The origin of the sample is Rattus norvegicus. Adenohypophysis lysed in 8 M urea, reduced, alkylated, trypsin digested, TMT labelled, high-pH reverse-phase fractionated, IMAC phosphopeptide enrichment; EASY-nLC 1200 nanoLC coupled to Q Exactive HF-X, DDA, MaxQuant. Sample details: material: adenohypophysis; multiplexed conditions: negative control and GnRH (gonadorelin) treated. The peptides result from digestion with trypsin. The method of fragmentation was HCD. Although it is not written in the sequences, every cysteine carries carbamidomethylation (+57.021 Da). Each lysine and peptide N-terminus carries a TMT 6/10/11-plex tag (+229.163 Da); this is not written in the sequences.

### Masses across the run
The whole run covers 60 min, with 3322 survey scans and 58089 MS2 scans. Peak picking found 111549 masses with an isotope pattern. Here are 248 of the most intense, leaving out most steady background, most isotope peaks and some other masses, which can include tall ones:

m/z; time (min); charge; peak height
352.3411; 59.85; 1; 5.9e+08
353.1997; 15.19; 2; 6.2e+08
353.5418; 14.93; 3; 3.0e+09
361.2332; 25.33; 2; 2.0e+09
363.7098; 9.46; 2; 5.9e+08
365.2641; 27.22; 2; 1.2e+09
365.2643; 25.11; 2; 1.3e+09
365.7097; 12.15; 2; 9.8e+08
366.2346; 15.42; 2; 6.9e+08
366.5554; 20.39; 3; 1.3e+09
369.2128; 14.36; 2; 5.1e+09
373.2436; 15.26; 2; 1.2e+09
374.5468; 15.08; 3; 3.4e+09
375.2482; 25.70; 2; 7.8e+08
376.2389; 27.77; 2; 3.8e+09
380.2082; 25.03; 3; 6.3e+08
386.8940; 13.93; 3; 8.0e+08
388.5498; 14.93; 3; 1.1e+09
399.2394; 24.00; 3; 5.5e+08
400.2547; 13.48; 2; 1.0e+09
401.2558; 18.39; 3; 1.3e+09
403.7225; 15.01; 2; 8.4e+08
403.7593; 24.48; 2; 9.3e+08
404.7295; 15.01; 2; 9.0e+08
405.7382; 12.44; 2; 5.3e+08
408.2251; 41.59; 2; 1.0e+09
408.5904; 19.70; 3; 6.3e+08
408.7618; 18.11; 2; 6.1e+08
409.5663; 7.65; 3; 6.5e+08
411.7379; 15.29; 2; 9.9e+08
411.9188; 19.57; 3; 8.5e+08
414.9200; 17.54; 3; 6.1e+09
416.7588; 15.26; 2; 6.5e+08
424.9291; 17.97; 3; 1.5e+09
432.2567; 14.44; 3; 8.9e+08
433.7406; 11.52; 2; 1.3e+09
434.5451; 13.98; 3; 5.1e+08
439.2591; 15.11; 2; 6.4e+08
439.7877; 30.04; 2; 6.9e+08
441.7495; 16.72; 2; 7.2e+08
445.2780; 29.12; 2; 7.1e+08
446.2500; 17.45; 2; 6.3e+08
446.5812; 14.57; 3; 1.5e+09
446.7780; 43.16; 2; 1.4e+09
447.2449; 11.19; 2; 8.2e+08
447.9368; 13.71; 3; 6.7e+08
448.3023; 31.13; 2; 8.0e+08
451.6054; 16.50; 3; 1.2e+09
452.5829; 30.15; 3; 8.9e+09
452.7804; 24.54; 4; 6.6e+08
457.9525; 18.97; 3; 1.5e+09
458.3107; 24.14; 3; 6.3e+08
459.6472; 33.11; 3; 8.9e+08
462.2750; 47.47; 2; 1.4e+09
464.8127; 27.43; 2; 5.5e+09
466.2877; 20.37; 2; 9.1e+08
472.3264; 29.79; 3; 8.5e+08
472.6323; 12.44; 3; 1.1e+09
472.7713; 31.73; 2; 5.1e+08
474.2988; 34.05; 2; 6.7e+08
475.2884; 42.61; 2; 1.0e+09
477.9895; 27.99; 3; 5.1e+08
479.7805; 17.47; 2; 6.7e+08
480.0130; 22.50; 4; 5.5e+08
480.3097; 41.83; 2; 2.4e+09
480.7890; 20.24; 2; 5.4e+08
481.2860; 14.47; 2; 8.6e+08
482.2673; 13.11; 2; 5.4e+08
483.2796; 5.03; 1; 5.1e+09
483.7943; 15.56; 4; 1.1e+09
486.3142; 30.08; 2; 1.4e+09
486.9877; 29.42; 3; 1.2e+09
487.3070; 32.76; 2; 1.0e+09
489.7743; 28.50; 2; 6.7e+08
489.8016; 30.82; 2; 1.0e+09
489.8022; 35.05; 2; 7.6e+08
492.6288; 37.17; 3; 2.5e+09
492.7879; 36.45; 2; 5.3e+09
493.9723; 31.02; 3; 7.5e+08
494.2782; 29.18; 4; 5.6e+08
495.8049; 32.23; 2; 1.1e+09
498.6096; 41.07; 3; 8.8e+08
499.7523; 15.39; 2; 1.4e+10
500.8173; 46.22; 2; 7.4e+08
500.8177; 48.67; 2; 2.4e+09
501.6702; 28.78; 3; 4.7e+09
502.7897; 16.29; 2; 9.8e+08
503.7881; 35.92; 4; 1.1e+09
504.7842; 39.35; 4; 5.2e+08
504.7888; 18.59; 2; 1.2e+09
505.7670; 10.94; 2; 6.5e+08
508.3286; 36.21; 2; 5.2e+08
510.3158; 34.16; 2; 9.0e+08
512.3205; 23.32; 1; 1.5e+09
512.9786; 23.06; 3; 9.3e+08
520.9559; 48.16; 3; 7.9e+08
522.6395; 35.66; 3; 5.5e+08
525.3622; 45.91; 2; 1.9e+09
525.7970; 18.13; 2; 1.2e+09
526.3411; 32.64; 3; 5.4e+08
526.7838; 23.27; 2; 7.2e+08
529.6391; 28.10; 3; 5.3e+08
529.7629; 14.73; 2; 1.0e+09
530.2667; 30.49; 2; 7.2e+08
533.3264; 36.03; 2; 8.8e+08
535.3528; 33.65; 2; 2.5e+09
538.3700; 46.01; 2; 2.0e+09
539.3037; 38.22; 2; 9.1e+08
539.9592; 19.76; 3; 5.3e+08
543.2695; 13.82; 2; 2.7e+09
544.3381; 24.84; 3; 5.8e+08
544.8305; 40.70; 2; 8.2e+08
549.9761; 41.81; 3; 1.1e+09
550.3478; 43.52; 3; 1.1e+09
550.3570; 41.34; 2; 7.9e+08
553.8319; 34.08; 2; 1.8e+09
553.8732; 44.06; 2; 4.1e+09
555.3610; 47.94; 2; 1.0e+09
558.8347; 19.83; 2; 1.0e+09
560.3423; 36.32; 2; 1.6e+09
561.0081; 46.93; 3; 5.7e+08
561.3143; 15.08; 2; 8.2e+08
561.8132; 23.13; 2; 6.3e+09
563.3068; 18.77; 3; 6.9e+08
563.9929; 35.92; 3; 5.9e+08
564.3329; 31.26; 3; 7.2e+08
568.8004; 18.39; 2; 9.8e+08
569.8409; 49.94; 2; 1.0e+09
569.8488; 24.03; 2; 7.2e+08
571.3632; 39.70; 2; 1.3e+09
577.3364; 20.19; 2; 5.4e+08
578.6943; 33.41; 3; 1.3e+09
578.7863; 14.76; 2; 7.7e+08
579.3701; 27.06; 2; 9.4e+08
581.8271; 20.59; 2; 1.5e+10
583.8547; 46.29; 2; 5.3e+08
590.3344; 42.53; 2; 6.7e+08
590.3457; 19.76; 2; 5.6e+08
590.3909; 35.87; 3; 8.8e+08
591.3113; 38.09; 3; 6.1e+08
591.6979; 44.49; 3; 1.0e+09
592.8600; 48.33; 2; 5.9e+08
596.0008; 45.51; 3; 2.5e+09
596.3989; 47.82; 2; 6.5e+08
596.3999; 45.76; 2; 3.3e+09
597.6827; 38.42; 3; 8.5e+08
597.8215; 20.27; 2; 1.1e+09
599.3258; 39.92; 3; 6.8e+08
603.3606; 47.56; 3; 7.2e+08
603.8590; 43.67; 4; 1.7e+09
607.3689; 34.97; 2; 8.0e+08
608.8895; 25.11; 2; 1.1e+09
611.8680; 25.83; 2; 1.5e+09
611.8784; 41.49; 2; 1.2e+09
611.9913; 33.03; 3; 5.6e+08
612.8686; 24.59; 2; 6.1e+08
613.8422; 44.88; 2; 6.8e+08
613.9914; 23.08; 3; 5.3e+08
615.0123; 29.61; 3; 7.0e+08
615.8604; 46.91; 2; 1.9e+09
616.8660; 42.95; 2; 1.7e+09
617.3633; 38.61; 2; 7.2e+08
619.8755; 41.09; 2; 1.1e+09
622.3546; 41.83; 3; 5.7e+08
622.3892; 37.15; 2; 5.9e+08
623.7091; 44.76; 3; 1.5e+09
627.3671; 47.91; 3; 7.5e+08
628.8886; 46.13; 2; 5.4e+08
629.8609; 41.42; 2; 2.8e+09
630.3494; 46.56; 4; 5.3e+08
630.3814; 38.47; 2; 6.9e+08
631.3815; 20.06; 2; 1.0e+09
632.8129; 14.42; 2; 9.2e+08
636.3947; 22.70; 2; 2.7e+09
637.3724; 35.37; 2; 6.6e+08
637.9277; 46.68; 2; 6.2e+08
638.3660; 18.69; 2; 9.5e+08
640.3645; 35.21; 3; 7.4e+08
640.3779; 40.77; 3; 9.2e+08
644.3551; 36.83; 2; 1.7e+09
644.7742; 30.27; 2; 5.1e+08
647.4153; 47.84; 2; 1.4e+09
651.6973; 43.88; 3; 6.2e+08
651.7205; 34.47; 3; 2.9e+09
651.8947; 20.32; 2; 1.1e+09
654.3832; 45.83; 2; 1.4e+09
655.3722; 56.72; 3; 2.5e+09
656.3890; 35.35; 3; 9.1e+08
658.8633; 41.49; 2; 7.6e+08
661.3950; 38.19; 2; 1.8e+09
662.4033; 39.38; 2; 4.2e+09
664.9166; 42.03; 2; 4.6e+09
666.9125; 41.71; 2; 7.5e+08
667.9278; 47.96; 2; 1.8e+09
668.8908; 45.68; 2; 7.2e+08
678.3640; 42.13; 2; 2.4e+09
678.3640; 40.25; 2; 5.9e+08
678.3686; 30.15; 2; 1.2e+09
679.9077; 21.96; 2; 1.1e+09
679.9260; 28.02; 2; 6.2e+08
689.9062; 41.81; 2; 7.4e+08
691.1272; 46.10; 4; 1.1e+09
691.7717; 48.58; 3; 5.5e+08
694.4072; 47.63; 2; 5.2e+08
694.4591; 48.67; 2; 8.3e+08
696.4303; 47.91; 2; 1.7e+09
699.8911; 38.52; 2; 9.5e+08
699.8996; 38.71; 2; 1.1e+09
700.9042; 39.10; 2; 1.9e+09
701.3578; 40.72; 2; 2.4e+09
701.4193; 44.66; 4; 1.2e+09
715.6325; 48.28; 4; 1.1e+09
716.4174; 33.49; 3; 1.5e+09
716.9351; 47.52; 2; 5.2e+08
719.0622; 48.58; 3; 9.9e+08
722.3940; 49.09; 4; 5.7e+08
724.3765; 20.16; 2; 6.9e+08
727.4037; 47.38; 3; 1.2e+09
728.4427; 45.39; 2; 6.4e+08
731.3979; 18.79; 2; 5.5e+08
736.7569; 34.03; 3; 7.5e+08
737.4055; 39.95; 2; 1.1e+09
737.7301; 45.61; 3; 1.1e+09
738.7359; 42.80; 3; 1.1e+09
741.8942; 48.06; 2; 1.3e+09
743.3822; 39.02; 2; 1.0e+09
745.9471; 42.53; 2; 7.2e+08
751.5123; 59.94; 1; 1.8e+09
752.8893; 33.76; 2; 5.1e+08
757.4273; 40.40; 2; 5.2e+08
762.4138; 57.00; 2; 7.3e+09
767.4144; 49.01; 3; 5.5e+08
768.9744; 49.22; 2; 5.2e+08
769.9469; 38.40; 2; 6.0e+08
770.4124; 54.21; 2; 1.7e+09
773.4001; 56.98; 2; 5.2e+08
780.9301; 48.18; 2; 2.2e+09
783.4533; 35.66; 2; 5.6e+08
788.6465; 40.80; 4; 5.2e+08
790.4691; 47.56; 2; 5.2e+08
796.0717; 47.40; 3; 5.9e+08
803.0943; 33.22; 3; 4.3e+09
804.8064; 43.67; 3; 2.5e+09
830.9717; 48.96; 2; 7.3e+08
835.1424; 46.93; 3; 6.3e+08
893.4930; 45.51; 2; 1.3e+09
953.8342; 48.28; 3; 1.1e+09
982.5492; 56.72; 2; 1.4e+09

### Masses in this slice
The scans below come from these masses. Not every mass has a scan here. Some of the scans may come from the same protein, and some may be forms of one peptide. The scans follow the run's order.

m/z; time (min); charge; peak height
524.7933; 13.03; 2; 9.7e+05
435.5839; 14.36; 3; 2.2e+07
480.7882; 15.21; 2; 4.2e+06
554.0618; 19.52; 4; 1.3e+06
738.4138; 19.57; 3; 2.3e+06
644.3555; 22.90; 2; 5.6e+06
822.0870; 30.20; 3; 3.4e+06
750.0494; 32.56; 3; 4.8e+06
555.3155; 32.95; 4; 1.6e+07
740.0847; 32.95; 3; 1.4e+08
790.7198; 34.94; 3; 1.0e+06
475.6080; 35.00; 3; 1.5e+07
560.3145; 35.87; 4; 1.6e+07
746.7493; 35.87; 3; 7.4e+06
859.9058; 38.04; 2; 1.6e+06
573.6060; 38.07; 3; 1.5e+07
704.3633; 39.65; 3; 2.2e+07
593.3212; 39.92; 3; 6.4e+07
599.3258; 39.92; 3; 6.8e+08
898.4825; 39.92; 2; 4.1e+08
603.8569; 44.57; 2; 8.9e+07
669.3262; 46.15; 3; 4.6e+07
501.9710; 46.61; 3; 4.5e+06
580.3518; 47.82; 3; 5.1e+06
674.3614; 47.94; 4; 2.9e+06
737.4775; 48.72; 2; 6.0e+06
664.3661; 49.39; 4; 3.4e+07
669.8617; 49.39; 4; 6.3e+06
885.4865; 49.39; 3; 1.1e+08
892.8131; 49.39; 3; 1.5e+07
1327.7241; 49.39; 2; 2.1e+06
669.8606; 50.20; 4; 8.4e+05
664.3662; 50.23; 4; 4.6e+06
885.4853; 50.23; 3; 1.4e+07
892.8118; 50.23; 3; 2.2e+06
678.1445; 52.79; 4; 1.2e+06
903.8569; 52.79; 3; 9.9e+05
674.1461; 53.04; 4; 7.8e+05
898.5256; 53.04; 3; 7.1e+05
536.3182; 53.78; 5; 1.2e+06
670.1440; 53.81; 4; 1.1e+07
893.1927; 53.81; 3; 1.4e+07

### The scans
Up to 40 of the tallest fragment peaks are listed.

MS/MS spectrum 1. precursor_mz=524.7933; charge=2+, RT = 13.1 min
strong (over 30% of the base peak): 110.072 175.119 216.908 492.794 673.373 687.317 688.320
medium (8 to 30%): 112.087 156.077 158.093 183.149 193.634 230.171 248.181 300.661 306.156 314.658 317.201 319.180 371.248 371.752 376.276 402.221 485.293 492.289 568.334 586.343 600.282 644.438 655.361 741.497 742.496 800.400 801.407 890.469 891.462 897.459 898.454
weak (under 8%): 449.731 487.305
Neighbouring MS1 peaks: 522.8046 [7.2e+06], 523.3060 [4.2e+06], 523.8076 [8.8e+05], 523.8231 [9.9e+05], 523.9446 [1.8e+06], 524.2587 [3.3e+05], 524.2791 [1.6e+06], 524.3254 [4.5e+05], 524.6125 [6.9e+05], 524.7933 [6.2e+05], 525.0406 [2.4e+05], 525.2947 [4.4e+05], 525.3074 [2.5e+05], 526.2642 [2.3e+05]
Suggested sequence: no confident match
Seems to contain ions of: SPATSPISSNSHR/3 at m/z 523.94, with 175.119 (y1), 485.293 (b3), 586.343 (b4), 600.282 (y5), 673.373 (b5), 687.317 (y6), 800.400 (y7), 897.459 (y8)

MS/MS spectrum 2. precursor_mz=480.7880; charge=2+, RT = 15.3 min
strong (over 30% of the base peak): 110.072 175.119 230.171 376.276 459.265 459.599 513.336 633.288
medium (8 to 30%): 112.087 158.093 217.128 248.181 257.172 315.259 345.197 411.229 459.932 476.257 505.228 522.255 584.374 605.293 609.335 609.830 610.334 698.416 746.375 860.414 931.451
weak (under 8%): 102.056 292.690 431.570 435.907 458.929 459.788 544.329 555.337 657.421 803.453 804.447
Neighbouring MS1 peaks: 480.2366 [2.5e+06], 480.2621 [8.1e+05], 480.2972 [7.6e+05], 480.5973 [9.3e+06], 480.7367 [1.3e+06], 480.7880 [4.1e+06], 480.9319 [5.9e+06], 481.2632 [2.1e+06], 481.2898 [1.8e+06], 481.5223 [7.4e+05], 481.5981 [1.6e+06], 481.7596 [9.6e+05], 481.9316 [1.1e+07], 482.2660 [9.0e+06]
Suggested sequence: AGSVLER, 65% / none of these, 35%
Protein: RCG62501, isoform CRA_b (rCG_62501, A6J657), if the peptide is right
What each peak is: 102.056 (imm. E), 112.087 (imm. R-NH3), 158.093 (y1-NH3), 175.119 (y1), 230.171 (intact tag), 544.329 (b4), 657.421 (b5)

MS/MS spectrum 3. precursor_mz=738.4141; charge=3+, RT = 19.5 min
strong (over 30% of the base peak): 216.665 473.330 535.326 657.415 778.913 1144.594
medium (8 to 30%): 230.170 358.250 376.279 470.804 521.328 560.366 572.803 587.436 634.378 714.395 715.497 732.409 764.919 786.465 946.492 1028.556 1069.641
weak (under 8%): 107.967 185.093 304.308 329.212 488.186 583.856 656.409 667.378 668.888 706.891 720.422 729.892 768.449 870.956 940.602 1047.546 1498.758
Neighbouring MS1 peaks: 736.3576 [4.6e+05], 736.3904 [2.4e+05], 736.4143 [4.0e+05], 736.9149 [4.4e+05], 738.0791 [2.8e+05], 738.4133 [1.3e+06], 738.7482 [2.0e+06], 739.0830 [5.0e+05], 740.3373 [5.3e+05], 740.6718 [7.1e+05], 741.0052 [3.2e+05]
Suggested sequence: KQPQEPTCEPSPK, 99%
Protein: High mobility group AT-hook 2 (Hmga2, A0A9K3Y850)
What each peak is: 185.093 (int PS), 230.170 (intact tag), 329.212 (y4^2), 358.250 (b2^2), 376.279 (y1), 470.804 (b4^2), 473.330 (y2), 488.186 (int EPTC), 535.326 (b5^2), 560.366 (y3), 572.803 (y8^2), 583.856 (b6^2), 587.436 (b1), 634.378 (b7^2), 657.415 (y4), 714.395 (b8^2), 715.497 (b2), 732.409 (precursor-H2O^3), 768.449 (y5-H2O), 778.913 (b9^2), 786.465 (y5), 870.956 (b11^2), 940.602 (b4), 946.492 (y6), 1047.546 (y7), 1069.641 (b5), 1144.594 (y8), 1498.758 (y11)

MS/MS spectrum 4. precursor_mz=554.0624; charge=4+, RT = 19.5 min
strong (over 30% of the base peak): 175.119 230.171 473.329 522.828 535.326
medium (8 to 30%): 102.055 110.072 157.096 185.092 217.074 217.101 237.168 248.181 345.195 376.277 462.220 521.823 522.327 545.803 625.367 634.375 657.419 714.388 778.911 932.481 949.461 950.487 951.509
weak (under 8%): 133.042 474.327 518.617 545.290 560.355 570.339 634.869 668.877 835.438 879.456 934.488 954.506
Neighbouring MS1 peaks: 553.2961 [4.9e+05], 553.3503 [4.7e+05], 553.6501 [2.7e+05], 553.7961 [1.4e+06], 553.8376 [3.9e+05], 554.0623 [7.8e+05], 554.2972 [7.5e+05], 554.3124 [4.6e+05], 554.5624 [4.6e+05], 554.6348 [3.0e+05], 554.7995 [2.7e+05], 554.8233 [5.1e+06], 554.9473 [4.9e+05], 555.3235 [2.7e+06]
Same neutral mass as scan 3, in a different charge state and at about the same time. Recurring here: scan 3's b5^2, b7^2, b8^2, b9^2, y1, y2, y3 and y4.
Suggested sequence: KQPQEPTCEPSPK, 99%
Protein: High mobility group AT-hook 2 (Hmga2, A0A9K3Y850)
What each peak is: 102.055 (imm. E), 133.042 (imm. C(cam)), 230.171 (intact tag), 237.168 (y2^2), 376.277 (y1), 473.329 (y2), 535.326 (b5^2), 560.355 (y3), 625.367 (b7-H2O^2), 634.375 (b7^2), 657.419 (y4), 714.388 (b8^2), 778.911 (b9^2)

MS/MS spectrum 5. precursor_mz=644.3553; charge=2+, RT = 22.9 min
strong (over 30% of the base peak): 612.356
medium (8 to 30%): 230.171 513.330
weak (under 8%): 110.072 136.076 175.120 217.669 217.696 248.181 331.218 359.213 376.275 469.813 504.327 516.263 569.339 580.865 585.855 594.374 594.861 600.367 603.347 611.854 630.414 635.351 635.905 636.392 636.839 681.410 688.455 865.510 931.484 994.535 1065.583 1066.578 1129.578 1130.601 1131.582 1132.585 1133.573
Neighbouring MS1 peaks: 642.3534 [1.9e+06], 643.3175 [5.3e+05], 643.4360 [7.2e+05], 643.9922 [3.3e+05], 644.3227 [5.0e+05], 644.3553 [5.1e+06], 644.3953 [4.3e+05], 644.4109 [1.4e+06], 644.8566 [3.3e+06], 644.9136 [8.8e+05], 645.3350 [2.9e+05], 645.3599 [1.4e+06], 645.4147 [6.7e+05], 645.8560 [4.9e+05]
Suggested sequence: EM[Oxidation]TSAFK, 90%
Protein: Methylcrotonoyl-CoA carboxylase subunit alpha, mitochondrial (Mccc1, Q5I0C3)
What each peak is: 230.171 (intact tag), 331.218 (a1), 359.213 (b1), 376.275 (y1), 594.374 (y3), 612.356 (precursor-CH4SO^2), 635.351 (precursor-H2O^2), 681.410 (y4)

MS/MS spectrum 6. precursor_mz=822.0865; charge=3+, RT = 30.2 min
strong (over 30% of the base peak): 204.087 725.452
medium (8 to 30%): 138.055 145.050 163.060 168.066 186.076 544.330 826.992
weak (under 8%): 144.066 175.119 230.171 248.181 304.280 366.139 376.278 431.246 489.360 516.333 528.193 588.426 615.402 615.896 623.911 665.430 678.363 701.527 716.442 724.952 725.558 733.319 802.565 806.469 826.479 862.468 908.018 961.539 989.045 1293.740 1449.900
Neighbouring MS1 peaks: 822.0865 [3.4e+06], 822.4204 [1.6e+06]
Suggested sequence: no confident match

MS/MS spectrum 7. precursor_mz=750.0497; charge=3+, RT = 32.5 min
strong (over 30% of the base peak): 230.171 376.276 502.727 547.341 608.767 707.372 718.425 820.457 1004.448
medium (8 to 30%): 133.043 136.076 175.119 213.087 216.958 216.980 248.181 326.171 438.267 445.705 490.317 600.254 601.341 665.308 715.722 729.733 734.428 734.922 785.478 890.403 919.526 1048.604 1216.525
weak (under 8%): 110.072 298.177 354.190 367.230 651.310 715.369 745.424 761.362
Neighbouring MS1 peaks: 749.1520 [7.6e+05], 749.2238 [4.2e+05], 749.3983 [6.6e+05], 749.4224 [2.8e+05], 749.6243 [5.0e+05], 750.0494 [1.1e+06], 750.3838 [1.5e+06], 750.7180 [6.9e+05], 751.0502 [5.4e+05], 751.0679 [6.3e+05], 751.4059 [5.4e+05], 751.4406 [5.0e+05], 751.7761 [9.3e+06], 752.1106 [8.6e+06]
Suggested sequence: HAYCENPDIVLCGNK, 99%
Protein: Ras-related protein Rab-27A (Rab27a, P23640)
What each peak is: 110.072 (imm. H), 133.043 (imm. C(cam)), 136.076 (imm. Y), 213.087 (int PD), 230.171 (intact tag), 326.171 (int PDI), 354.190 (y4^2), 367.230 (b1), 376.276 (y1), 438.267 (b2), 445.705 (b5^2), 490.317 (y2), 502.727 (b6^2), 547.341 (y3), 600.254 (b8-NH3^2), 608.767 (b8^2), 665.308 (b9^2), 707.372 (y4), 761.362 (b4), 820.457 (y5), 890.403 (b5), 919.526 (y6), 1004.448 (b6), 1216.525 (b8)

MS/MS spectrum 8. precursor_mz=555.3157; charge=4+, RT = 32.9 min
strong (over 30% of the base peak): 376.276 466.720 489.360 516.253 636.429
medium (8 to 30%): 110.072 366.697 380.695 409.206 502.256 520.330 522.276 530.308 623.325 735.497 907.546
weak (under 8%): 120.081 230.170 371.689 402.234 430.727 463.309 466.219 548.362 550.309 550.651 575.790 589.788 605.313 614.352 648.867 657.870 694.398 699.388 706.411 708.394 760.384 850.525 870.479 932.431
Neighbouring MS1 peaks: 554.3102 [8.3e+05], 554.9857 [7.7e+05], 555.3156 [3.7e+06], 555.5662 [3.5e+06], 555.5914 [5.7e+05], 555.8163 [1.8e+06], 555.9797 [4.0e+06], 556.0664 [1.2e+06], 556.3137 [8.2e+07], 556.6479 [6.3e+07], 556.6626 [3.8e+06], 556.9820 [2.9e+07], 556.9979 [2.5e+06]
Suggested sequence: EVDEKPASTPWGSK, 99%
Protein: Actin-related protein 2/3 complex subunit 1A (Arpc1a, Q99PD4)
What each peak is: 230.170 (intact tag), 376.276 (y1), 402.234 (y5^2), 463.309 (y2), 520.330 (y3), 530.308 (b5^2), 614.352 (b7^2), 648.867 (b8-H2O^2), 657.870 (b8^2), 699.388 (b9-H2O^2), 706.411 (y4), 708.394 (b9^2)

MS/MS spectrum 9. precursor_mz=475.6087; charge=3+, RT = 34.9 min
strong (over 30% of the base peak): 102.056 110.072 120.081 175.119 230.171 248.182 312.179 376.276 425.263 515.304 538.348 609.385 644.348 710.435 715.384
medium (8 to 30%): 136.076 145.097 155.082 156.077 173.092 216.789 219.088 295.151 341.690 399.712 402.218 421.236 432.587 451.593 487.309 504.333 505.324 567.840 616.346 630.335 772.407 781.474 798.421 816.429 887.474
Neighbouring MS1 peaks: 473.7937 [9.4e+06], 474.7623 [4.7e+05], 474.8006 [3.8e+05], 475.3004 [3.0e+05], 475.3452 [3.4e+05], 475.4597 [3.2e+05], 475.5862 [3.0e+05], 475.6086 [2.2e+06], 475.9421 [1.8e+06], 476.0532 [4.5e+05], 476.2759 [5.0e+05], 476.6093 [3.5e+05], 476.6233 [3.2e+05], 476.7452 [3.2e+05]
Suggested sequence: DGLEATALLHR, 99%
Protein: Plexin-B2 (Plxnb2, A6K7K6)
What each peak is: 102.056 (imm. E), 110.072 (imm. H), 145.097 (int AT-CO), 155.082 (int AT-H2O), 173.092 (int AT), 175.119 (y1), 230.171 (intact tag), 295.151 (y2-NH3), 312.179 (y2), 402.218 (b2), 425.263 (y3), 487.309 (a3), 515.304 (b3), 538.348 (y4), 609.385 (y5), 644.348 (b4), 710.435 (y6), 715.384 (b5), 781.474 (y7), 798.421 (b6-H2O), 816.429 (b6), 887.474 (b7)

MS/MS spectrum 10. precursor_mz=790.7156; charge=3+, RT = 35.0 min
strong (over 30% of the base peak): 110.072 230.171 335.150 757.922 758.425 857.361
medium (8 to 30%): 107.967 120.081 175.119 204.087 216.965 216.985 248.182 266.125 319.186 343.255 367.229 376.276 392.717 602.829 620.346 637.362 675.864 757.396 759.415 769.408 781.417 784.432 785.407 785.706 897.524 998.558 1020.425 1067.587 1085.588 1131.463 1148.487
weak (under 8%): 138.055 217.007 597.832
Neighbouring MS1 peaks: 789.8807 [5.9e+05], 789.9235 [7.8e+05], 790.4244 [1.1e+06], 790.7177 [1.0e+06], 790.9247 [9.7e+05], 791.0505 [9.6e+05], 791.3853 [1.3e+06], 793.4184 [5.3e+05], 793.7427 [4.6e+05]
Suggested sequence: HGNVFLTSHQYPFYDCR, 99%
Protein: Plexin-B2 (Plxnb2, A6K7K6)
What each peak is: 110.072 (imm. H), 120.081 (imm. F), 175.119 (y1), 230.171 (intact tag), 266.125 (int HQ), 319.186 (b4^2), 335.150 (y2), 367.229 (b1), 392.717 (b5^2), 602.829 (b9-H2O^2), 620.346 (b4-NH3), 637.362 (b4), 675.864 (b10^2), 757.396 (b11^2), 784.432 (b5), 857.361 (y6), 897.524 (b6), 998.558 (b7), 1020.425 (y7), 1067.587 (b8-H2O), 1085.588 (b8), 1131.463 (y8-NH3), 1148.487 (y8)

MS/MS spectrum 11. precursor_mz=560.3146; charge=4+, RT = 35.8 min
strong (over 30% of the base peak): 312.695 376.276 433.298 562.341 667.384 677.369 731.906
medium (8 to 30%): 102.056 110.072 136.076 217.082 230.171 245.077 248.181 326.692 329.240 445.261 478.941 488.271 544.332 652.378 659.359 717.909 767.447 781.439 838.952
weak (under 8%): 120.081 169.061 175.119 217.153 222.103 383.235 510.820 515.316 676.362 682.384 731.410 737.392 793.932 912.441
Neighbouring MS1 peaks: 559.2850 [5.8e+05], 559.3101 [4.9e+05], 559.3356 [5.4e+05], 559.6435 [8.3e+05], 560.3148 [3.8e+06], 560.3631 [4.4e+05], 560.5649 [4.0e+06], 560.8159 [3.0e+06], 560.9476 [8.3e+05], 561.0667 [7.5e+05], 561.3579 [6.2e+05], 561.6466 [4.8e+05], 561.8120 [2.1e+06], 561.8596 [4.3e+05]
Suggested sequence: VWHLVRPTDEVDEGK, 99%
Protein: Plexin-B2 (Plxnb2, A6K7K6)
What each peak is: 102.056 (imm. E), 110.072 (imm. H), 217.082 (int TD), 217.153 (y2^2), 230.171 (intact tag), 245.077 (int DE), 326.692 (b3^2), 329.240 (b1), 376.276 (y1), 383.235 (b4^2), 433.298 (y2), 445.261 (b9^3), 488.271 (b10^3), 510.820 (b6^2), 515.316 (b2), 544.332 (y3-H2O), 562.341 (y3), 652.378 (b3), 659.359 (y4-H2O), 667.384 (b9^2), 677.369 (y4), 731.906 (b10^2), 737.392 (y11^2), 781.439 (b11^2), 793.932 (y12^2), 838.952 (b12^2)

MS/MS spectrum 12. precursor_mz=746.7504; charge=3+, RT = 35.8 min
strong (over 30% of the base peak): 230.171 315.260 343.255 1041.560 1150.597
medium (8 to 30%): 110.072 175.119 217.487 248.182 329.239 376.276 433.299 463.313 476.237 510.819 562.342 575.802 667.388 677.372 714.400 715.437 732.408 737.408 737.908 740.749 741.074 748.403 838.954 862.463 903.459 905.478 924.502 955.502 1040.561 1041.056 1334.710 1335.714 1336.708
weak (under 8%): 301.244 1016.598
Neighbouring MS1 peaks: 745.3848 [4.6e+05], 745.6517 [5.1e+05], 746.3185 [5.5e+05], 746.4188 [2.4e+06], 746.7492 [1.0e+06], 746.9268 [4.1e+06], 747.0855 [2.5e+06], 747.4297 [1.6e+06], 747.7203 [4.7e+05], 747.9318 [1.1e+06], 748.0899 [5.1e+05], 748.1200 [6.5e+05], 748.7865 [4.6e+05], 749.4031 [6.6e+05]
The same neutral mass as scan 11, at another charge and at about the same time. Recurring here: scan 11's b1, b6^2, b9^2, b12^2, y1, y2, y3 and y4.
Suggested sequence: VWHLVRPTDEVDEGK, 99%
Protein: Plexin-B2 (Plxnb2, A6K7K6)
What each peak is: 110.072 (imm. H), 230.171 (intact tag), 301.244 (a1), 329.239 (b1), 376.276 (y1), 433.299 (y2), 510.819 (b6^2), 562.342 (y3), 667.388 (b9^2), 677.372 (y4), 740.749 (precursor-H2O^3), 741.074 (precursor-NH3^3), 838.954 (b12^2), 862.463 (y13^2), 905.478 (y6), 955.502 (y14^2)

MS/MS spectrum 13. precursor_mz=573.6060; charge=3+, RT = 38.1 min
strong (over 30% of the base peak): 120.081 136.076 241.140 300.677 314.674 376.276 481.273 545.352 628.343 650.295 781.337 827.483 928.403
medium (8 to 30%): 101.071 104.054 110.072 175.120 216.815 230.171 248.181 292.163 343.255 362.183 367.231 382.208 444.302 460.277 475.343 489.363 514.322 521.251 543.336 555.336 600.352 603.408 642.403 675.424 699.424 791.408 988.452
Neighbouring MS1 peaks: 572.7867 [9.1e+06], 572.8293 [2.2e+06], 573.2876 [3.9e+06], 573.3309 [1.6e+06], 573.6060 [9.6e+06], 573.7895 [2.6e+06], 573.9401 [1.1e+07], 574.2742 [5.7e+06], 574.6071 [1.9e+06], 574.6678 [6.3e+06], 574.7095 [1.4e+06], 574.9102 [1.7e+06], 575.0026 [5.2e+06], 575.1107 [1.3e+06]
Suggested sequence: HNFYFMEMNTR, 99%
Protein: Methylcrotonoyl-CoA carboxylase subunit alpha, mitochondrial (Mccc1, Q5I0C3)
What each peak is: 104.054 (imm. M), 110.072 (imm. H), 120.081 (imm. F), 136.076 (imm. Y), 175.120 (y1), 230.171 (intact tag), 241.140 (b2^2), 314.674 (b3^2), 367.231 (b1), 481.273 (b2), 521.251 (y4), 600.352 (a3), 628.343 (b3), 650.295 (y5), 781.337 (y6), 791.408 (b4), 928.403 (y7)

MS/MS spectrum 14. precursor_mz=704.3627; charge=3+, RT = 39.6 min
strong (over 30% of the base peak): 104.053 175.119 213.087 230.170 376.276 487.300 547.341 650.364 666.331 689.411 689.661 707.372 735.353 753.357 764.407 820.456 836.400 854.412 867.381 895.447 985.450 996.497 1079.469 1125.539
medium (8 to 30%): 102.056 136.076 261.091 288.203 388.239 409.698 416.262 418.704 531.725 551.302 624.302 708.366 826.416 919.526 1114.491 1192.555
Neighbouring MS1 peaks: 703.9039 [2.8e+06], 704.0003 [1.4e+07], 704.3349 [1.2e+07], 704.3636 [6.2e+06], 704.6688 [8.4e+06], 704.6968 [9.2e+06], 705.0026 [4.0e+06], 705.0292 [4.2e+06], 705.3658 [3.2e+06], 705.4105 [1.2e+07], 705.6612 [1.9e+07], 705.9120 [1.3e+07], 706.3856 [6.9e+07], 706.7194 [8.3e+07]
Against scan 7, the neutral mass is about 137.06 Da lighter. Recurring here: that scan's y1, y3, y4, y5 and y6. Shifted by that mass: scan 7's b4 to 624.302 (b3 here), b6 to 867.381 (b5 here), b8 to 1079.469 (b7 here).
Suggested sequence: AYCENPDIVLCGNK, 99%
Protein: Ras-related protein Rab-27A (Rab27a, P23640)
What each peak is: 102.056 (imm. E), 136.076 (imm. Y), 230.170 (intact tag), 376.276 (y1), 547.341 (y3), 624.302 (b3), 707.372 (y4), 820.456 (y5), 867.381 (b5), 919.526 (y6), 1079.469 (b7), 1192.555 (b8)

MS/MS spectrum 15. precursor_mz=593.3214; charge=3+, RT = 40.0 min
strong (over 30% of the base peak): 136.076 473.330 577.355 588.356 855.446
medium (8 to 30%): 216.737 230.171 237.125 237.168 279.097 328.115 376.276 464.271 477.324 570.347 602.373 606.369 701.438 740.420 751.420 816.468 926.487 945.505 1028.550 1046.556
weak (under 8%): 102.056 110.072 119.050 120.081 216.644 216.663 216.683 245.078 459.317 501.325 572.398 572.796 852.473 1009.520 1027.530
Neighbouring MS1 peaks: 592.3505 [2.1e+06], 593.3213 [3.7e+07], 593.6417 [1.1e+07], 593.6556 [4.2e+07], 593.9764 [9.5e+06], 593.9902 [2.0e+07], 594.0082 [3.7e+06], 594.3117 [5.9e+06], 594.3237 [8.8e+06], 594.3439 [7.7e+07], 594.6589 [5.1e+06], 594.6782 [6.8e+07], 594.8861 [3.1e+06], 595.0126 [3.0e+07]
Suggested sequence: YALYDATYE[Dehydrated]TK, 55% / YALYDATYET[Dehydrated]K, 35%
Protein: Cofilin-1 (Cfl1, P45592)
What each peak is for the leading candidate: 136.076 (imm. Y), 230.171 (intact tag), 279.097 (int YD), 376.276 (y1), 459.317 (y2-H2O), 464.271 (b2), 477.324 (y2), 570.347 (y3-H2O), 577.355 (b3), 588.356 (y3), 740.420 (b4), 751.420 (y4), 852.473 (y5), 855.446 (b5), 926.487 (b6), 1009.520 (b7-H2O), 1027.530 (b7)

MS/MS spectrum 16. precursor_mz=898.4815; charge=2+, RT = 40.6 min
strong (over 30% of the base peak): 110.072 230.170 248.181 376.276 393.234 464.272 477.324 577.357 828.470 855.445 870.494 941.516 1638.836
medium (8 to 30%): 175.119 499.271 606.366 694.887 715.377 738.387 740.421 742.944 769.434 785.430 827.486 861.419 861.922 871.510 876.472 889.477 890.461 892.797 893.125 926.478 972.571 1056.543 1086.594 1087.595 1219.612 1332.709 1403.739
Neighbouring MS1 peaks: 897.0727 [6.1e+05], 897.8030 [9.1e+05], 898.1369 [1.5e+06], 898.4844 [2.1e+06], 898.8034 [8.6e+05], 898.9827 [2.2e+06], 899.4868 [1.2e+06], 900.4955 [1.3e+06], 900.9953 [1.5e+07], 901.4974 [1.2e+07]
Suggested sequence: YALYDATYETK, 99%
Protein: Cofilin-1 (Cfl1, P45592)
What each peak is: 230.170 (intact tag), 376.276 (y1), 393.234 (b1), 464.272 (b2), 477.324 (y2), 577.357 (b3), 606.366 (y3), 740.421 (b4), 769.434 (y4), 855.445 (b5), 889.477 (precursor-H2O^2), 926.478 (b6), 941.516 (y6), 1056.543 (y7), 1219.612 (y8), 1332.709 (y9), 1403.739 (y10)

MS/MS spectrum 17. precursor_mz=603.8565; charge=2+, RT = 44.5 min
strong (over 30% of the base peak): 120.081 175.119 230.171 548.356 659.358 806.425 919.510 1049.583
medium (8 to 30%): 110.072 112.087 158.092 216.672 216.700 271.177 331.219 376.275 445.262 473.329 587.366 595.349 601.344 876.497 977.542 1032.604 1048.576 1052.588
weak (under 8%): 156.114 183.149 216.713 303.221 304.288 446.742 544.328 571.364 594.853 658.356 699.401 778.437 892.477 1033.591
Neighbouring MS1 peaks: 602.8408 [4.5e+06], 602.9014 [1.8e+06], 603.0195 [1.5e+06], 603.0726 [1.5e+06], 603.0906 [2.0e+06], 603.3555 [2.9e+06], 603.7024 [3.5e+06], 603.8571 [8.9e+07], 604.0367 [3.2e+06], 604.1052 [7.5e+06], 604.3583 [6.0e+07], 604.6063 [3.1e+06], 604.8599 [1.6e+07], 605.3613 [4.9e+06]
Suggested sequence: TNVDFLLR, 99%
Protein: Methylcrotonoyl-CoA carboxylase subunit alpha, mitochondrial (Mccc1, Q5I0C3)
What each peak is: 112.087 (imm. R-NH3), 120.081 (imm. F), 158.092 (y1-NH3), 175.119 (y1), 230.171 (intact tag), 271.177 (y2-NH3), 303.221 (a1), 331.219 (b1), 445.262 (b2), 544.328 (b3), 548.356 (y4), 594.853 (precursor-H2O^2), 595.349 (precursor-NH3^2), 659.358 (b4), 806.425 (b5), 876.497 (y7), 919.510 (b6), 1032.604 (b7)

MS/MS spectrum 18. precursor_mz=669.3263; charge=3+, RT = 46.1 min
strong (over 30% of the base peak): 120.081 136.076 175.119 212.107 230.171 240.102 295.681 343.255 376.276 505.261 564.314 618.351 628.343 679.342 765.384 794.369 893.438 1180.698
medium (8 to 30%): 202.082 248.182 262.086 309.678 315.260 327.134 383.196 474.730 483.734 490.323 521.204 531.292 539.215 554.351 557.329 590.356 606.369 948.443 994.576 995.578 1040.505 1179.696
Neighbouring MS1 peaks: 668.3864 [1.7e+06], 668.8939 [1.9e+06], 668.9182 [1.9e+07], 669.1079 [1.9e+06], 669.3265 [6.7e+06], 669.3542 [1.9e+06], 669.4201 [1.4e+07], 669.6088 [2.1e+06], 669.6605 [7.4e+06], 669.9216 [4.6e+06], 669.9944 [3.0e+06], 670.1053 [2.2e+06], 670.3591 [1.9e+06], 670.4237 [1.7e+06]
Suggested sequence: LSQTM[Oxidation]CTSCVCGK, 40% / none of these, 60%
Protein: G protein-coupled receptor 52 (Gpr52, A0A8I5ZQK1), if the peptide is right
What each peak is: 230.171 (intact tag), 315.260 (a1), 343.255 (b1), 376.276 (y1), 948.443 (b6-H2O), 1040.505 (y7)

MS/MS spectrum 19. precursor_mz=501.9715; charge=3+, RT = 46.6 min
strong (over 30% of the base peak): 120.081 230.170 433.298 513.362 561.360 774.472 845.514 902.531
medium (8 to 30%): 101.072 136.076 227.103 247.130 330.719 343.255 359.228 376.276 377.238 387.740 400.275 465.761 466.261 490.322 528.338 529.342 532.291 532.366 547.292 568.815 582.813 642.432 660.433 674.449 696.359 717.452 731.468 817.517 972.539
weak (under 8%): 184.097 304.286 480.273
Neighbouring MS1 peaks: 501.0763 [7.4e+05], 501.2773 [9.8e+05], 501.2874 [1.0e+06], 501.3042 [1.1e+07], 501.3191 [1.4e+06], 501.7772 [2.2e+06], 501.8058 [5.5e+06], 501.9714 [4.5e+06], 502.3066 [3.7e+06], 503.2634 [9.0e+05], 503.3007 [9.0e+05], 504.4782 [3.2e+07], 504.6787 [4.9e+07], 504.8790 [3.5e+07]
Suggested sequence: FLALGDS[Dehydrated]GVGK, 50% / FLALGD[Dehydrated]SGVGK, 40%
Protein: Ras-related protein Rab-27A (Rab27a, P23640)
What each peak is for the leading candidate: 120.081 (imm. F), 230.170 (intact tag), 376.276 (y1), 377.238 (b1), 433.298 (y2), 490.322 (b2), 532.366 (y3), 561.360 (b3), 674.449 (b4), 731.468 (b5), 972.539 (b8)

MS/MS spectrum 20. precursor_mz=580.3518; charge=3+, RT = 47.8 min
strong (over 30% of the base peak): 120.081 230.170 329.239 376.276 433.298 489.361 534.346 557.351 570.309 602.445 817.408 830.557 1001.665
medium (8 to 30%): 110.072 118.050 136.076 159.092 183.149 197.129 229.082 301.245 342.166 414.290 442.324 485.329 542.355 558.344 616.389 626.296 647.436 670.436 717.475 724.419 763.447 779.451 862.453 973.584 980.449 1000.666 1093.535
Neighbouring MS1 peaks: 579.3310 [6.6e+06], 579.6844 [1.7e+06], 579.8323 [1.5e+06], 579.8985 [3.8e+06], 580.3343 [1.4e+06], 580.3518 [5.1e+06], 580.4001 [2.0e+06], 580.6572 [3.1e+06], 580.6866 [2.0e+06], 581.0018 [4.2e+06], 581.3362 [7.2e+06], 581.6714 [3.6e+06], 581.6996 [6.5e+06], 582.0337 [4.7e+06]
Suggested sequence: VSSLYVGSDLLK, 99%
Protein: Plexin-B2 (Plxnb2, A6K7K6)
What each peak is: 136.076 (imm. Y), 230.170 (intact tag), 301.245 (a1), 329.239 (b1), 376.276 (y1), 489.361 (y2), 602.445 (y3), 616.389 (b4), 717.475 (y4), 779.451 (b5)

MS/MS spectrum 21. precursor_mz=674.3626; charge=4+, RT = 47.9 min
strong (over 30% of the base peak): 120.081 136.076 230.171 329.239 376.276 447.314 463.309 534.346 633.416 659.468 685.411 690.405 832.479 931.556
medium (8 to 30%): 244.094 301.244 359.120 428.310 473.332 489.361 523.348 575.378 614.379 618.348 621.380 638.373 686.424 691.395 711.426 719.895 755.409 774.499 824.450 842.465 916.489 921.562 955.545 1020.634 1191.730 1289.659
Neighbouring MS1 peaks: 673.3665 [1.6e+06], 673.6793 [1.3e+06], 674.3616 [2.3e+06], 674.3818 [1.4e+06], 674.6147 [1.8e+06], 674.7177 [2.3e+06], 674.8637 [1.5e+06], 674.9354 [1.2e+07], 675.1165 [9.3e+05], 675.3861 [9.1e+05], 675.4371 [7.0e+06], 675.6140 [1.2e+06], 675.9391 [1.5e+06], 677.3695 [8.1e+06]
Suggested sequence: KFCTTGIDGAM[Oxidation]TIWDFK, 90%
Protein: Actin-related protein 2/3 complex subunit 1A (Arpc1a, Q99PD4)
What each peak is: 120.081 (imm. F), 230.171 (intact tag), 244.094 (int DGA), 376.276 (y1), 523.348 (y2), 638.373 (y3), 719.895 (b9^2), 755.409 (b10^2), 824.450 (y4)

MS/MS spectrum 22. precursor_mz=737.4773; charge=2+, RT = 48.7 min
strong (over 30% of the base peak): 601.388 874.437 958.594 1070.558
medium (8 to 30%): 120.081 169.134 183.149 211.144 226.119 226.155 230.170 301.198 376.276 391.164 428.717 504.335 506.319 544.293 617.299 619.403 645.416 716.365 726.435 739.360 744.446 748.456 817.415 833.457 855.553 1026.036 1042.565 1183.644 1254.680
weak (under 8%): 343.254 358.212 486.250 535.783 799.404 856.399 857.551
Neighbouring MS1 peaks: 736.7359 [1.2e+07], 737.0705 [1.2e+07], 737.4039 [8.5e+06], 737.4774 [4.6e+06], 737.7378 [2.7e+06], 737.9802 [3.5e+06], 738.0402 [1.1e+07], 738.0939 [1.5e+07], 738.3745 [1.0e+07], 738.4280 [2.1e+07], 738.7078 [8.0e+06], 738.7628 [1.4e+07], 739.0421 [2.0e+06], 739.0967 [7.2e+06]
Suggested sequence: IYIPLPTAK, 99%
Protein: Katanin p60 ATPase-containing subunit A-like 1 (Katnal1, Q5XIK7)
What each peak is: 230.170 (intact tag), 343.254 (b1), 376.276 (y1), 506.319 (b2), 601.388 (b3-H2O), 619.403 (b3), 645.416 (y4), 855.553 (y6)
Probably mixed in: EEEVTGPVIAPLFPQK/3 at m/z 738.09, with 504.335 (y2), 617.299 (b3), 716.365 (b4), 748.456 (y4), 817.415 (b5), 874.437 (b6), 958.594 (y6), 1070.558 (b8), 1183.644 (b9), 1254.680 (b10)

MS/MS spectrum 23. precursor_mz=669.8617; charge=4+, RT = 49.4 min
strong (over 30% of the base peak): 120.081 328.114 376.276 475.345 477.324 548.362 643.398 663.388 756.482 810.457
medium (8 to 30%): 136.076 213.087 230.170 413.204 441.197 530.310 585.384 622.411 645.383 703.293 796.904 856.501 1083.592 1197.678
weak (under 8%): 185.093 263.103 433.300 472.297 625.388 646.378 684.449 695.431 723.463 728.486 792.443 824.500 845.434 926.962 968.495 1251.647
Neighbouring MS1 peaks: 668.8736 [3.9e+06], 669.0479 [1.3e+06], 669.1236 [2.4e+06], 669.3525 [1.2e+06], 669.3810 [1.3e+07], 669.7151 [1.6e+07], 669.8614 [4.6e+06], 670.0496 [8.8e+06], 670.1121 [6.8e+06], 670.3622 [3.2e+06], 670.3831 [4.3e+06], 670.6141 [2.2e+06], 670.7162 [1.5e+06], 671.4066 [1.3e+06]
Suggested sequence: EILVGDVGQTVDDPYTTFVK + a sodium ion in place of a proton (+21.982 Da) (site open), 90%
Protein: Cofilin-1 (Cfl1, P45592)
What each peak is: 120.081 (imm. F), 136.076 (imm. Y), 230.170 (intact tag), 376.276 (y1), 472.297 (b2), 475.345 (y2), 585.384 (b3), 622.411 (y3), 684.449 (b4), 723.463 (y4), 824.500 (y5), 856.501 (b6), 968.495 (y15^2)

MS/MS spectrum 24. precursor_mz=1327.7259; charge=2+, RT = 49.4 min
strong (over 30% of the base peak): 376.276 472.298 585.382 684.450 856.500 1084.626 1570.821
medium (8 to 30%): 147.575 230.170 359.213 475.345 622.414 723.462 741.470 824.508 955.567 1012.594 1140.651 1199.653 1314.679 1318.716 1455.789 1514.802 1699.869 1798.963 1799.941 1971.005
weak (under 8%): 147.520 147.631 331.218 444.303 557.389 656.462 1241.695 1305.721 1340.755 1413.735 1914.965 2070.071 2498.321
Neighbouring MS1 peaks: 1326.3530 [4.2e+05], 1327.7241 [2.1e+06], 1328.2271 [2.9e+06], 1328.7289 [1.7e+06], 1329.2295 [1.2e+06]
Against scan 23, the neutral mass is about 21.98 Da lighter. Recurring here: scan 23's b3, b4, b6, y1, y2, y3, y4 and y5.
Suggested sequence: EILVGDVGQTVDDPYTTFVK, 99%
Protein: Cofilin-1 (Cfl1, P45592)
What each peak is: 230.170 (intact tag), 331.218 (a1), 359.213 (b1), 376.276 (y1), 444.303 (a2), 472.298 (b2), 475.345 (y2), 557.389 (a3), 585.382 (b3), 622.414 (y3), 684.450 (b4), 723.462 (y4), 741.470 (b5), 824.508 (y5), 856.500 (b6), 955.567 (b7), 1012.594 (b8), 1084.626 (y7), 1140.651 (b9), 1199.653 (y8), 1241.695 (b10), 1314.679 (y9), 1318.716 (precursor-H2O^2), 1340.755 (b11), 1455.789 (b12), 1514.802 (y11), 1570.821 (b13), 1699.869 (y13), 1914.965 (b16-NH3), 1971.005 (y16), 2070.071 (y17)

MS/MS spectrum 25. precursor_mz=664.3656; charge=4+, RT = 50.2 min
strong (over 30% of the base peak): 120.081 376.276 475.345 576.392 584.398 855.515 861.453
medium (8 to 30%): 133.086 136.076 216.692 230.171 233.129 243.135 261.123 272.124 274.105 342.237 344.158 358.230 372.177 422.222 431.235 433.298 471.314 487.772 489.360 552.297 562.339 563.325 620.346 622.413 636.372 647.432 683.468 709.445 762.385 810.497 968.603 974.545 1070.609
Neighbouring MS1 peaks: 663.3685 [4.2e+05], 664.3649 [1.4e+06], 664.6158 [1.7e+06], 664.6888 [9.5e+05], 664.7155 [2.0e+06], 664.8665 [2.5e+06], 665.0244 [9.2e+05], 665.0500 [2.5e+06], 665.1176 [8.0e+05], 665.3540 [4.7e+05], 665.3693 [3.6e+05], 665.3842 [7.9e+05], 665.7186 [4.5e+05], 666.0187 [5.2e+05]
Suggested sequence: QILVGDIGDTVEDPYTSFVK, 99%
Protein: a variant or close relative of Cofilin-1 (Cfl1, P45592)
What each peak is: 120.081 (imm. F), 136.076 (imm. Y), 230.171 (intact tag), 233.129 (int PY-CO), 261.123 (int PY), 272.124 (int VGD), 274.105 (int GDT), 358.230 (b1), 376.276 (y1), 471.314 (b2), 475.345 (y2), 584.398 (b3), 622.413 (y3), 683.468 (b4), 709.445 (y4), 810.497 (y5), 855.515 (b6), 968.603 (b7), 1070.609 (y7)

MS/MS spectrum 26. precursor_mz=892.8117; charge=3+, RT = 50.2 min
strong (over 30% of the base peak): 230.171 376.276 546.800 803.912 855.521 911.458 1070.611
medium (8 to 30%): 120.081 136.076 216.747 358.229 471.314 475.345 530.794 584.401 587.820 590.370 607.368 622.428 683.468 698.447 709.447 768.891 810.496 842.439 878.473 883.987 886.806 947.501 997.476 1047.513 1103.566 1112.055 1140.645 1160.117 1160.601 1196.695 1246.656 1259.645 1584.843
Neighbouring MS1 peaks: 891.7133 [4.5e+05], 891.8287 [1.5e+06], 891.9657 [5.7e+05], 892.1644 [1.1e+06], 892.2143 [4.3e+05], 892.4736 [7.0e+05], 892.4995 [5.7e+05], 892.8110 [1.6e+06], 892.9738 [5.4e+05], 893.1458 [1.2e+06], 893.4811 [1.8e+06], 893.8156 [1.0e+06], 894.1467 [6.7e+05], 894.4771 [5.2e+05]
Compared with scan 25, the neutral mass is about 21.98 Da heavier. The peaks in common include that scan's b3, b4, b6, y1, y2, y4, y5 and y7.
Suggested sequence: QILVGDIGDTVEDPYTSFVK plus a sodium ion in place of a proton (+21.982 Da), site not determined, 90%
Protein: a variant or close relative of Cofilin-1 (Cfl1, P45592)
What each peak is: 120.081 (imm. F), 136.076 (imm. Y), 230.171 (intact tag), 358.229 (b1), 376.276 (y1), 471.314 (b2), 475.345 (y2), 584.401 (b3), 683.468 (b4), 709.447 (y4), 768.891 (y11^2), 810.496 (y5), 855.521 (b6), 886.806 (precursor-H2O^3), 911.458 (y14^2), 997.476 (y16^2), 1070.611 (y7), 1103.566 (y18^2), 1140.645 (b9), 1160.117 (y19^2)

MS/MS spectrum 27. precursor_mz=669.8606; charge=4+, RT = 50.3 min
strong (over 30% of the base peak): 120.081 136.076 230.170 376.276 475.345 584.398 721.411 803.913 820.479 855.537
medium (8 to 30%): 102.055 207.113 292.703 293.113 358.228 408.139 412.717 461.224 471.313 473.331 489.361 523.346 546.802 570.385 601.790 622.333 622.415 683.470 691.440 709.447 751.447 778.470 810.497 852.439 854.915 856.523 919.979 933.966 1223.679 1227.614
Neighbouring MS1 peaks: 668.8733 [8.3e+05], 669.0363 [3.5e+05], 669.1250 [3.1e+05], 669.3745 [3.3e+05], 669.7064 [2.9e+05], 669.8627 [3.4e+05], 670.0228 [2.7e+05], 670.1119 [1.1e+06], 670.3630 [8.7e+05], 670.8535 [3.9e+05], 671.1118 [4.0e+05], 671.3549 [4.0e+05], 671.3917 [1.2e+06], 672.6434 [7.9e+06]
Same neutral mass as scan 26, at another charge and at about the same time. The peaks in common include that scan's b1, b2, b3, b4, y1, y2, y4 and y5.
Suggested sequence: QILVGDIGDTVEDPYTSFVK with a sodium ion in place of a proton (+21.982 Da); the site is not settled, 90%
Protein: a variant or close relative of Cofilin-1 (Cfl1, P45592)
What each peak is: 120.081 (imm. F), 136.076 (imm. Y), 230.170 (intact tag), 358.228 (b1), 376.276 (y1), 471.313 (b2), 475.345 (y2), 584.398 (b3), 622.415 (y3), 683.470 (b4), 691.440 (y4-H2O), 709.447 (y4), 810.497 (y5), 854.915 (y13^2), 1223.679 (b10-H2O)

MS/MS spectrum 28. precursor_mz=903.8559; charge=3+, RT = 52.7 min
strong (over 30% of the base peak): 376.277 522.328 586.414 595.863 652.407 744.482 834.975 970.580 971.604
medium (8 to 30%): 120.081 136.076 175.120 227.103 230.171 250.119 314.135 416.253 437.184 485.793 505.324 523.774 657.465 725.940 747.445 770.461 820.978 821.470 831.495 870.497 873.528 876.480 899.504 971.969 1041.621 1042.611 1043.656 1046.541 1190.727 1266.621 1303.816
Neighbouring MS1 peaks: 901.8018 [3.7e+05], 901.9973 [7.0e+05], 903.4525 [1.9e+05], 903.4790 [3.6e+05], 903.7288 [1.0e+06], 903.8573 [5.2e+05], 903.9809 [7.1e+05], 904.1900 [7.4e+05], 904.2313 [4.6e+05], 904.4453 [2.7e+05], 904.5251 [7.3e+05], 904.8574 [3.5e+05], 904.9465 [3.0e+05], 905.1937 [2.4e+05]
Suggested sequence: KEDLVFIFW[Dioxidation]APESAPLK, 90%
Protein: Cofilin-1 (Cfl1, P45592)
What each peak is: 120.081 (imm. F), 227.103 (int PE), 230.171 (intact tag), 314.135 (int PES), 376.277 (y1), 416.253 (b3^2), 437.184 (int FW[Dioxidation]A), 485.793 (y7^2), 522.328 (b5^2), 586.414 (y3), 595.863 (b6^2), 652.407 (b7^2), 725.940 (b8^2), 744.482 (y5), 831.495 (b3), 834.975 (b9^2), 870.497 (b10^2), 873.528 (y6), 970.580 (y7), 1041.621 (y8), 1043.656 (b5), 1190.727 (b6), 1303.816 (b7)

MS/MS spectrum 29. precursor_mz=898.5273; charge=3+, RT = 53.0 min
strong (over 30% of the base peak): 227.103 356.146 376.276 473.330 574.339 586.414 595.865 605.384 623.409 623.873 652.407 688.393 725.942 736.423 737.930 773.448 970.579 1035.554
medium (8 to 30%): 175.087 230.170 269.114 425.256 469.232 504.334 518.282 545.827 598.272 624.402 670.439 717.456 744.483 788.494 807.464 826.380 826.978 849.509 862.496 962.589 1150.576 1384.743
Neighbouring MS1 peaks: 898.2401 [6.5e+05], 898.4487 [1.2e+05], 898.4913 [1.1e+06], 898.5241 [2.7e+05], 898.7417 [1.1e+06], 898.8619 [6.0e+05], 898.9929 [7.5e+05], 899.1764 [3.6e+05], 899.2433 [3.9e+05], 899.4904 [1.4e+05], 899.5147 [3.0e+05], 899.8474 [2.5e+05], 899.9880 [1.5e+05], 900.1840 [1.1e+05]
Against scan 28, this peptide measures about 15.99 Da lighter. Shared peaks include scan 28's b6^2, b7^2, b8^2, y1, y3, y5 and y7. Moved by the same mass, divided by the ion's charge: scan 28's b9^2 to 826.978, b10^2 to 862.496.
Suggested sequence: KEDLVFIFW[Oxidation]APESAPLK, 90%
Protein: Cofilin-1 (Cfl1, P45592)
What each peak is: 230.170 (intact tag), 376.276 (y1), 586.414 (y3), 595.865 (b6^2), 652.407 (b7^2), 725.942 (b8^2), 744.483 (y5), 826.978 (b9^2), 862.496 (b10^2), 970.579 (y7)

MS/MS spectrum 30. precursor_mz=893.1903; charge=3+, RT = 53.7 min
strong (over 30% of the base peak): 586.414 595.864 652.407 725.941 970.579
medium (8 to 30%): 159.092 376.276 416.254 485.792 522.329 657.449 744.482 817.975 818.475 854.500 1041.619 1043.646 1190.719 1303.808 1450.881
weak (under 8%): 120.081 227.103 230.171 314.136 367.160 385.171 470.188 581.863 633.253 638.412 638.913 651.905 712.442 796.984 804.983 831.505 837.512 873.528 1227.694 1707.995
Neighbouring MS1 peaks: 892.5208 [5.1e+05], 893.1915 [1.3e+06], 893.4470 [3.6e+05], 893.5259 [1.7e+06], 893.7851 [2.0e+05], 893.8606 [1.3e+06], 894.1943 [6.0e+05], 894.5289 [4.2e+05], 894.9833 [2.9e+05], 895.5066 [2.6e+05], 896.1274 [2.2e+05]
Relative to scan 29, the neutral mass is about 16.01 Da lighter. Recurring here: that scan's b6^2, b7^2, b8^2, y1, y3, y5 and y7. Shifted by that mass, divided by the ion's charge: that scan's b10^2 to 854.500.
Suggested sequence: KEDLVFIFWAPESAPLK, 99%
Protein: Cofilin-1 (Cfl1, P45592)
What each peak is: 120.081 (imm. F), 159.092 (imm. W), 227.103 (int PE), 230.171 (intact tag), 314.136 (int PES), 376.276 (y1), 385.171 (int APES), 416.254 (b3^2), 485.792 (y7^2), 522.329 (b5^2), 586.414 (y3), 595.864 (b6^2), 652.407 (b7^2), 657.449 (y4), 725.941 (b8^2), 744.482 (y5), 831.505 (b3), 854.500 (b10^2), 873.528 (y6), 970.579 (y7), 1041.619 (y8), 1043.646 (b5), 1190.719 (b6), 1227.694 (y9), 1303.808 (b7), 1450.881 (b8), 1707.995 (b10)

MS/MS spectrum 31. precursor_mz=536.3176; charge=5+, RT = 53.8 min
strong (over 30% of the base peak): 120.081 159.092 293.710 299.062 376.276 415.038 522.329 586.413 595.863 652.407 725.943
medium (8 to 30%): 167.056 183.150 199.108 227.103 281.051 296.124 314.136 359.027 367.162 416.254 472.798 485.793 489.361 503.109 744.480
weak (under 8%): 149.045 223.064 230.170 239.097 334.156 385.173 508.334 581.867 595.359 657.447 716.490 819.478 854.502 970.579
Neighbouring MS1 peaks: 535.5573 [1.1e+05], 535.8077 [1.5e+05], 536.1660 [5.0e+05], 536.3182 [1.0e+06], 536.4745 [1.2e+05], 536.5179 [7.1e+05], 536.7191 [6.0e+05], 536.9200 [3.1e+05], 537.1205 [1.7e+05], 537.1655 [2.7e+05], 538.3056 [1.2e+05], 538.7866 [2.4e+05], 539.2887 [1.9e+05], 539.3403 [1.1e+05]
The same neutral mass as scan 30, in a different charge state and at about the same time. Recurring here: scan 30's b8^2, b10^2, y1, y3, y4, y5, y7 and y7^2.
Suggested sequence: KEDLVFIFWAPESAPLK, 99%
Protein: Cofilin-1 (Cfl1, P45592)
What each peak is: 120.081 (imm. F), 159.092 (imm. W), 199.108 (int PE-CO), 227.103 (int PE), 230.170 (intact tag), 293.710 (y3^2), 296.124 (int PES-H2O), 314.136 (int PES), 334.156 (int FW), 376.276 (y1), 385.173 (int APES), 416.254 (b3^2), 472.798 (b4^2), 485.793 (y7^2), 489.361 (y2), 522.329 (b5^2), 586.413 (y3), 595.863 (b6^2), 652.407 (b7^2), 657.447 (y4), 725.943 (b8^2), 744.480 (y5), 854.502 (b10^2), 970.579 (y7)

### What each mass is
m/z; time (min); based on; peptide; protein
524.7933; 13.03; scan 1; not assigned; -
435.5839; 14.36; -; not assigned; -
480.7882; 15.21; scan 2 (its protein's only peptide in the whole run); AGSVLER (uncertain); RCG62501, isoform CRA_b (A6J657), if the peptide is right (rests on one peptide)
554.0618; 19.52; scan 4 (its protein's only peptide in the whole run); KQPQEPTCEPSPK; Hmga2 (rests on one peptide)
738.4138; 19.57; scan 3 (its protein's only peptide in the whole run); KQPQEPTCEPSPK; Hmga2 (rests on one peptide)
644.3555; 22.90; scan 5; EM[Oxidation]TSAFK; Mccc1
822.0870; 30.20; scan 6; not assigned; -
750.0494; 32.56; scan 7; HAYCENPDIVLCGNK; Rab27a
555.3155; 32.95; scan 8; EVDEKPASTPWGSK; Arpc1a
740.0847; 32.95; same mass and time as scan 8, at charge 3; EVDEKPASTPWGSK; Arpc1a
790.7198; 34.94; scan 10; HGNVFLTSHQYPFYDCR; Plxnb2
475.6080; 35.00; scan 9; DGLEATALLHR; Plxnb2
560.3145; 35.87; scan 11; VWHLVRPTDEVDEGK; Plxnb2
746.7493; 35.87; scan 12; VWHLVRPTDEVDEGK; Plxnb2
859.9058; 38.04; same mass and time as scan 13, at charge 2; HNFYFMEMNTR; Mccc1
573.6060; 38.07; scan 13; HNFYFMEMNTR; Mccc1
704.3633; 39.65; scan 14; AYCENPDIVLCGNK; Rab27a
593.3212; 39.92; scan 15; YALYDATYE[Dehydrated]TK (site uncertain); Cfl1
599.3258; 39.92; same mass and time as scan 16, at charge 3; YALYDATYETK; Cfl1
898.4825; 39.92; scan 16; YALYDATYETK; Cfl1
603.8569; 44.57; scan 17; TNVDFLLR; Mccc1
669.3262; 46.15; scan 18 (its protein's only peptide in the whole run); LSQTM[Oxidation]CTSCVCGK (only a guess); Gpr52, if the peptide is right (rests on one peptide)
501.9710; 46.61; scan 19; FLALGDS[Dehydrated]GVGK (site uncertain); Rab27a
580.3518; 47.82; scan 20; VSSLYVGSDLLK; Plxnb2
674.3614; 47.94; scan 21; KFCTTGIDGAM[Oxidation]TIWDFK; Arpc1a
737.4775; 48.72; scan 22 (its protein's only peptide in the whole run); IYIPLPTAK; Katnal1 (rests on one peptide)
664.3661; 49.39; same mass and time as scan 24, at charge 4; EILVGDVGQTVDDPYTTFVK; Cfl1
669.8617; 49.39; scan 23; EILVGDVGQTVDDPYTTFVK + a sodium ion in place of a proton (+21.982 Da) (site open); Cfl1
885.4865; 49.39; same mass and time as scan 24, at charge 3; EILVGDVGQTVDDPYTTFVK; Cfl1
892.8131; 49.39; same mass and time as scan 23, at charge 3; EILVGDVGQTVDDPYTTFVK plus a sodium ion in place of a proton (+21.982 Da), site not determined; Cfl1
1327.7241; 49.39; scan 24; EILVGDVGQTVDDPYTTFVK; Cfl1
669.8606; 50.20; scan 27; QILVGDIGDTVEDPYTSFVK + a sodium ion in place of a proton (+21.982 Da) (site open); a variant or close relative of Cfl1
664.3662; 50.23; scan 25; QILVGDIGDTVEDPYTSFVK; a variant or close relative of Cfl1
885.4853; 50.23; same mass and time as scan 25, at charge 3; QILVGDIGDTVEDPYTSFVK; a variant or close relative of Cfl1
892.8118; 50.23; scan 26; QILVGDIGDTVEDPYTSFVK with a sodium ion in place of a proton (+21.982 Da); the site is not settled; a variant or close relative of Cfl1
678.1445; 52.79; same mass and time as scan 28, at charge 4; KEDLVFIFW[Dioxidation]APESAPLK; Cfl1
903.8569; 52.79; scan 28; KEDLVFIFW[Dioxidation]APESAPLK; Cfl1
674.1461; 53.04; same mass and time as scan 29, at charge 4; KEDLVFIFW[Oxidation]APESAPLK; Cfl1
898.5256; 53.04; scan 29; KEDLVFIFW[Oxidation]APESAPLK; Cfl1
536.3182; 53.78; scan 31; KEDLVFIFWAPESAPLK; Cfl1
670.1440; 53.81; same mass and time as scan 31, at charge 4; KEDLVFIFWAPESAPLK; Cfl1
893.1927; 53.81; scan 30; KEDLVFIFWAPESAPLK; Cfl1

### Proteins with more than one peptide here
- Scans 5, 13 and 17: 3 peptides of Methylcrotonoyl-CoA carboxylase subunit alpha, mitochondrial (Mccc1, Q5I0C3). These scans cover residues 325-335, 461-468 and 517-523 of its 715 residues.
- Scans 7, 14 and 19: 3 peptides of Ras-related protein Rab-27A (Rab27a, P23640). These scans cover residues 12-22 and 120-134 of its 221 residues.
- Scans 8 and 21: 2 peptides of Actin-related protein 2/3 complex subunit 1A (Arpc1a, Q99PD4). These scans cover residues 175-188 and 342-358 of its 370 residues.
- Scans 9, 10, 11, 12 and 20: 4 peptides of Plexin-B2 (Plxnb2, A6K7K6). These scans cover residues 379-389, 602-618, 699-710 and 1591-1605 of its 1841 residues.
- Scans 15, 16, 23, 24, 25, 26, 27, 28, 29, 30 and 31: 4 peptides of Cofilin-1 (Cfl1, P45592) or of its close relatives.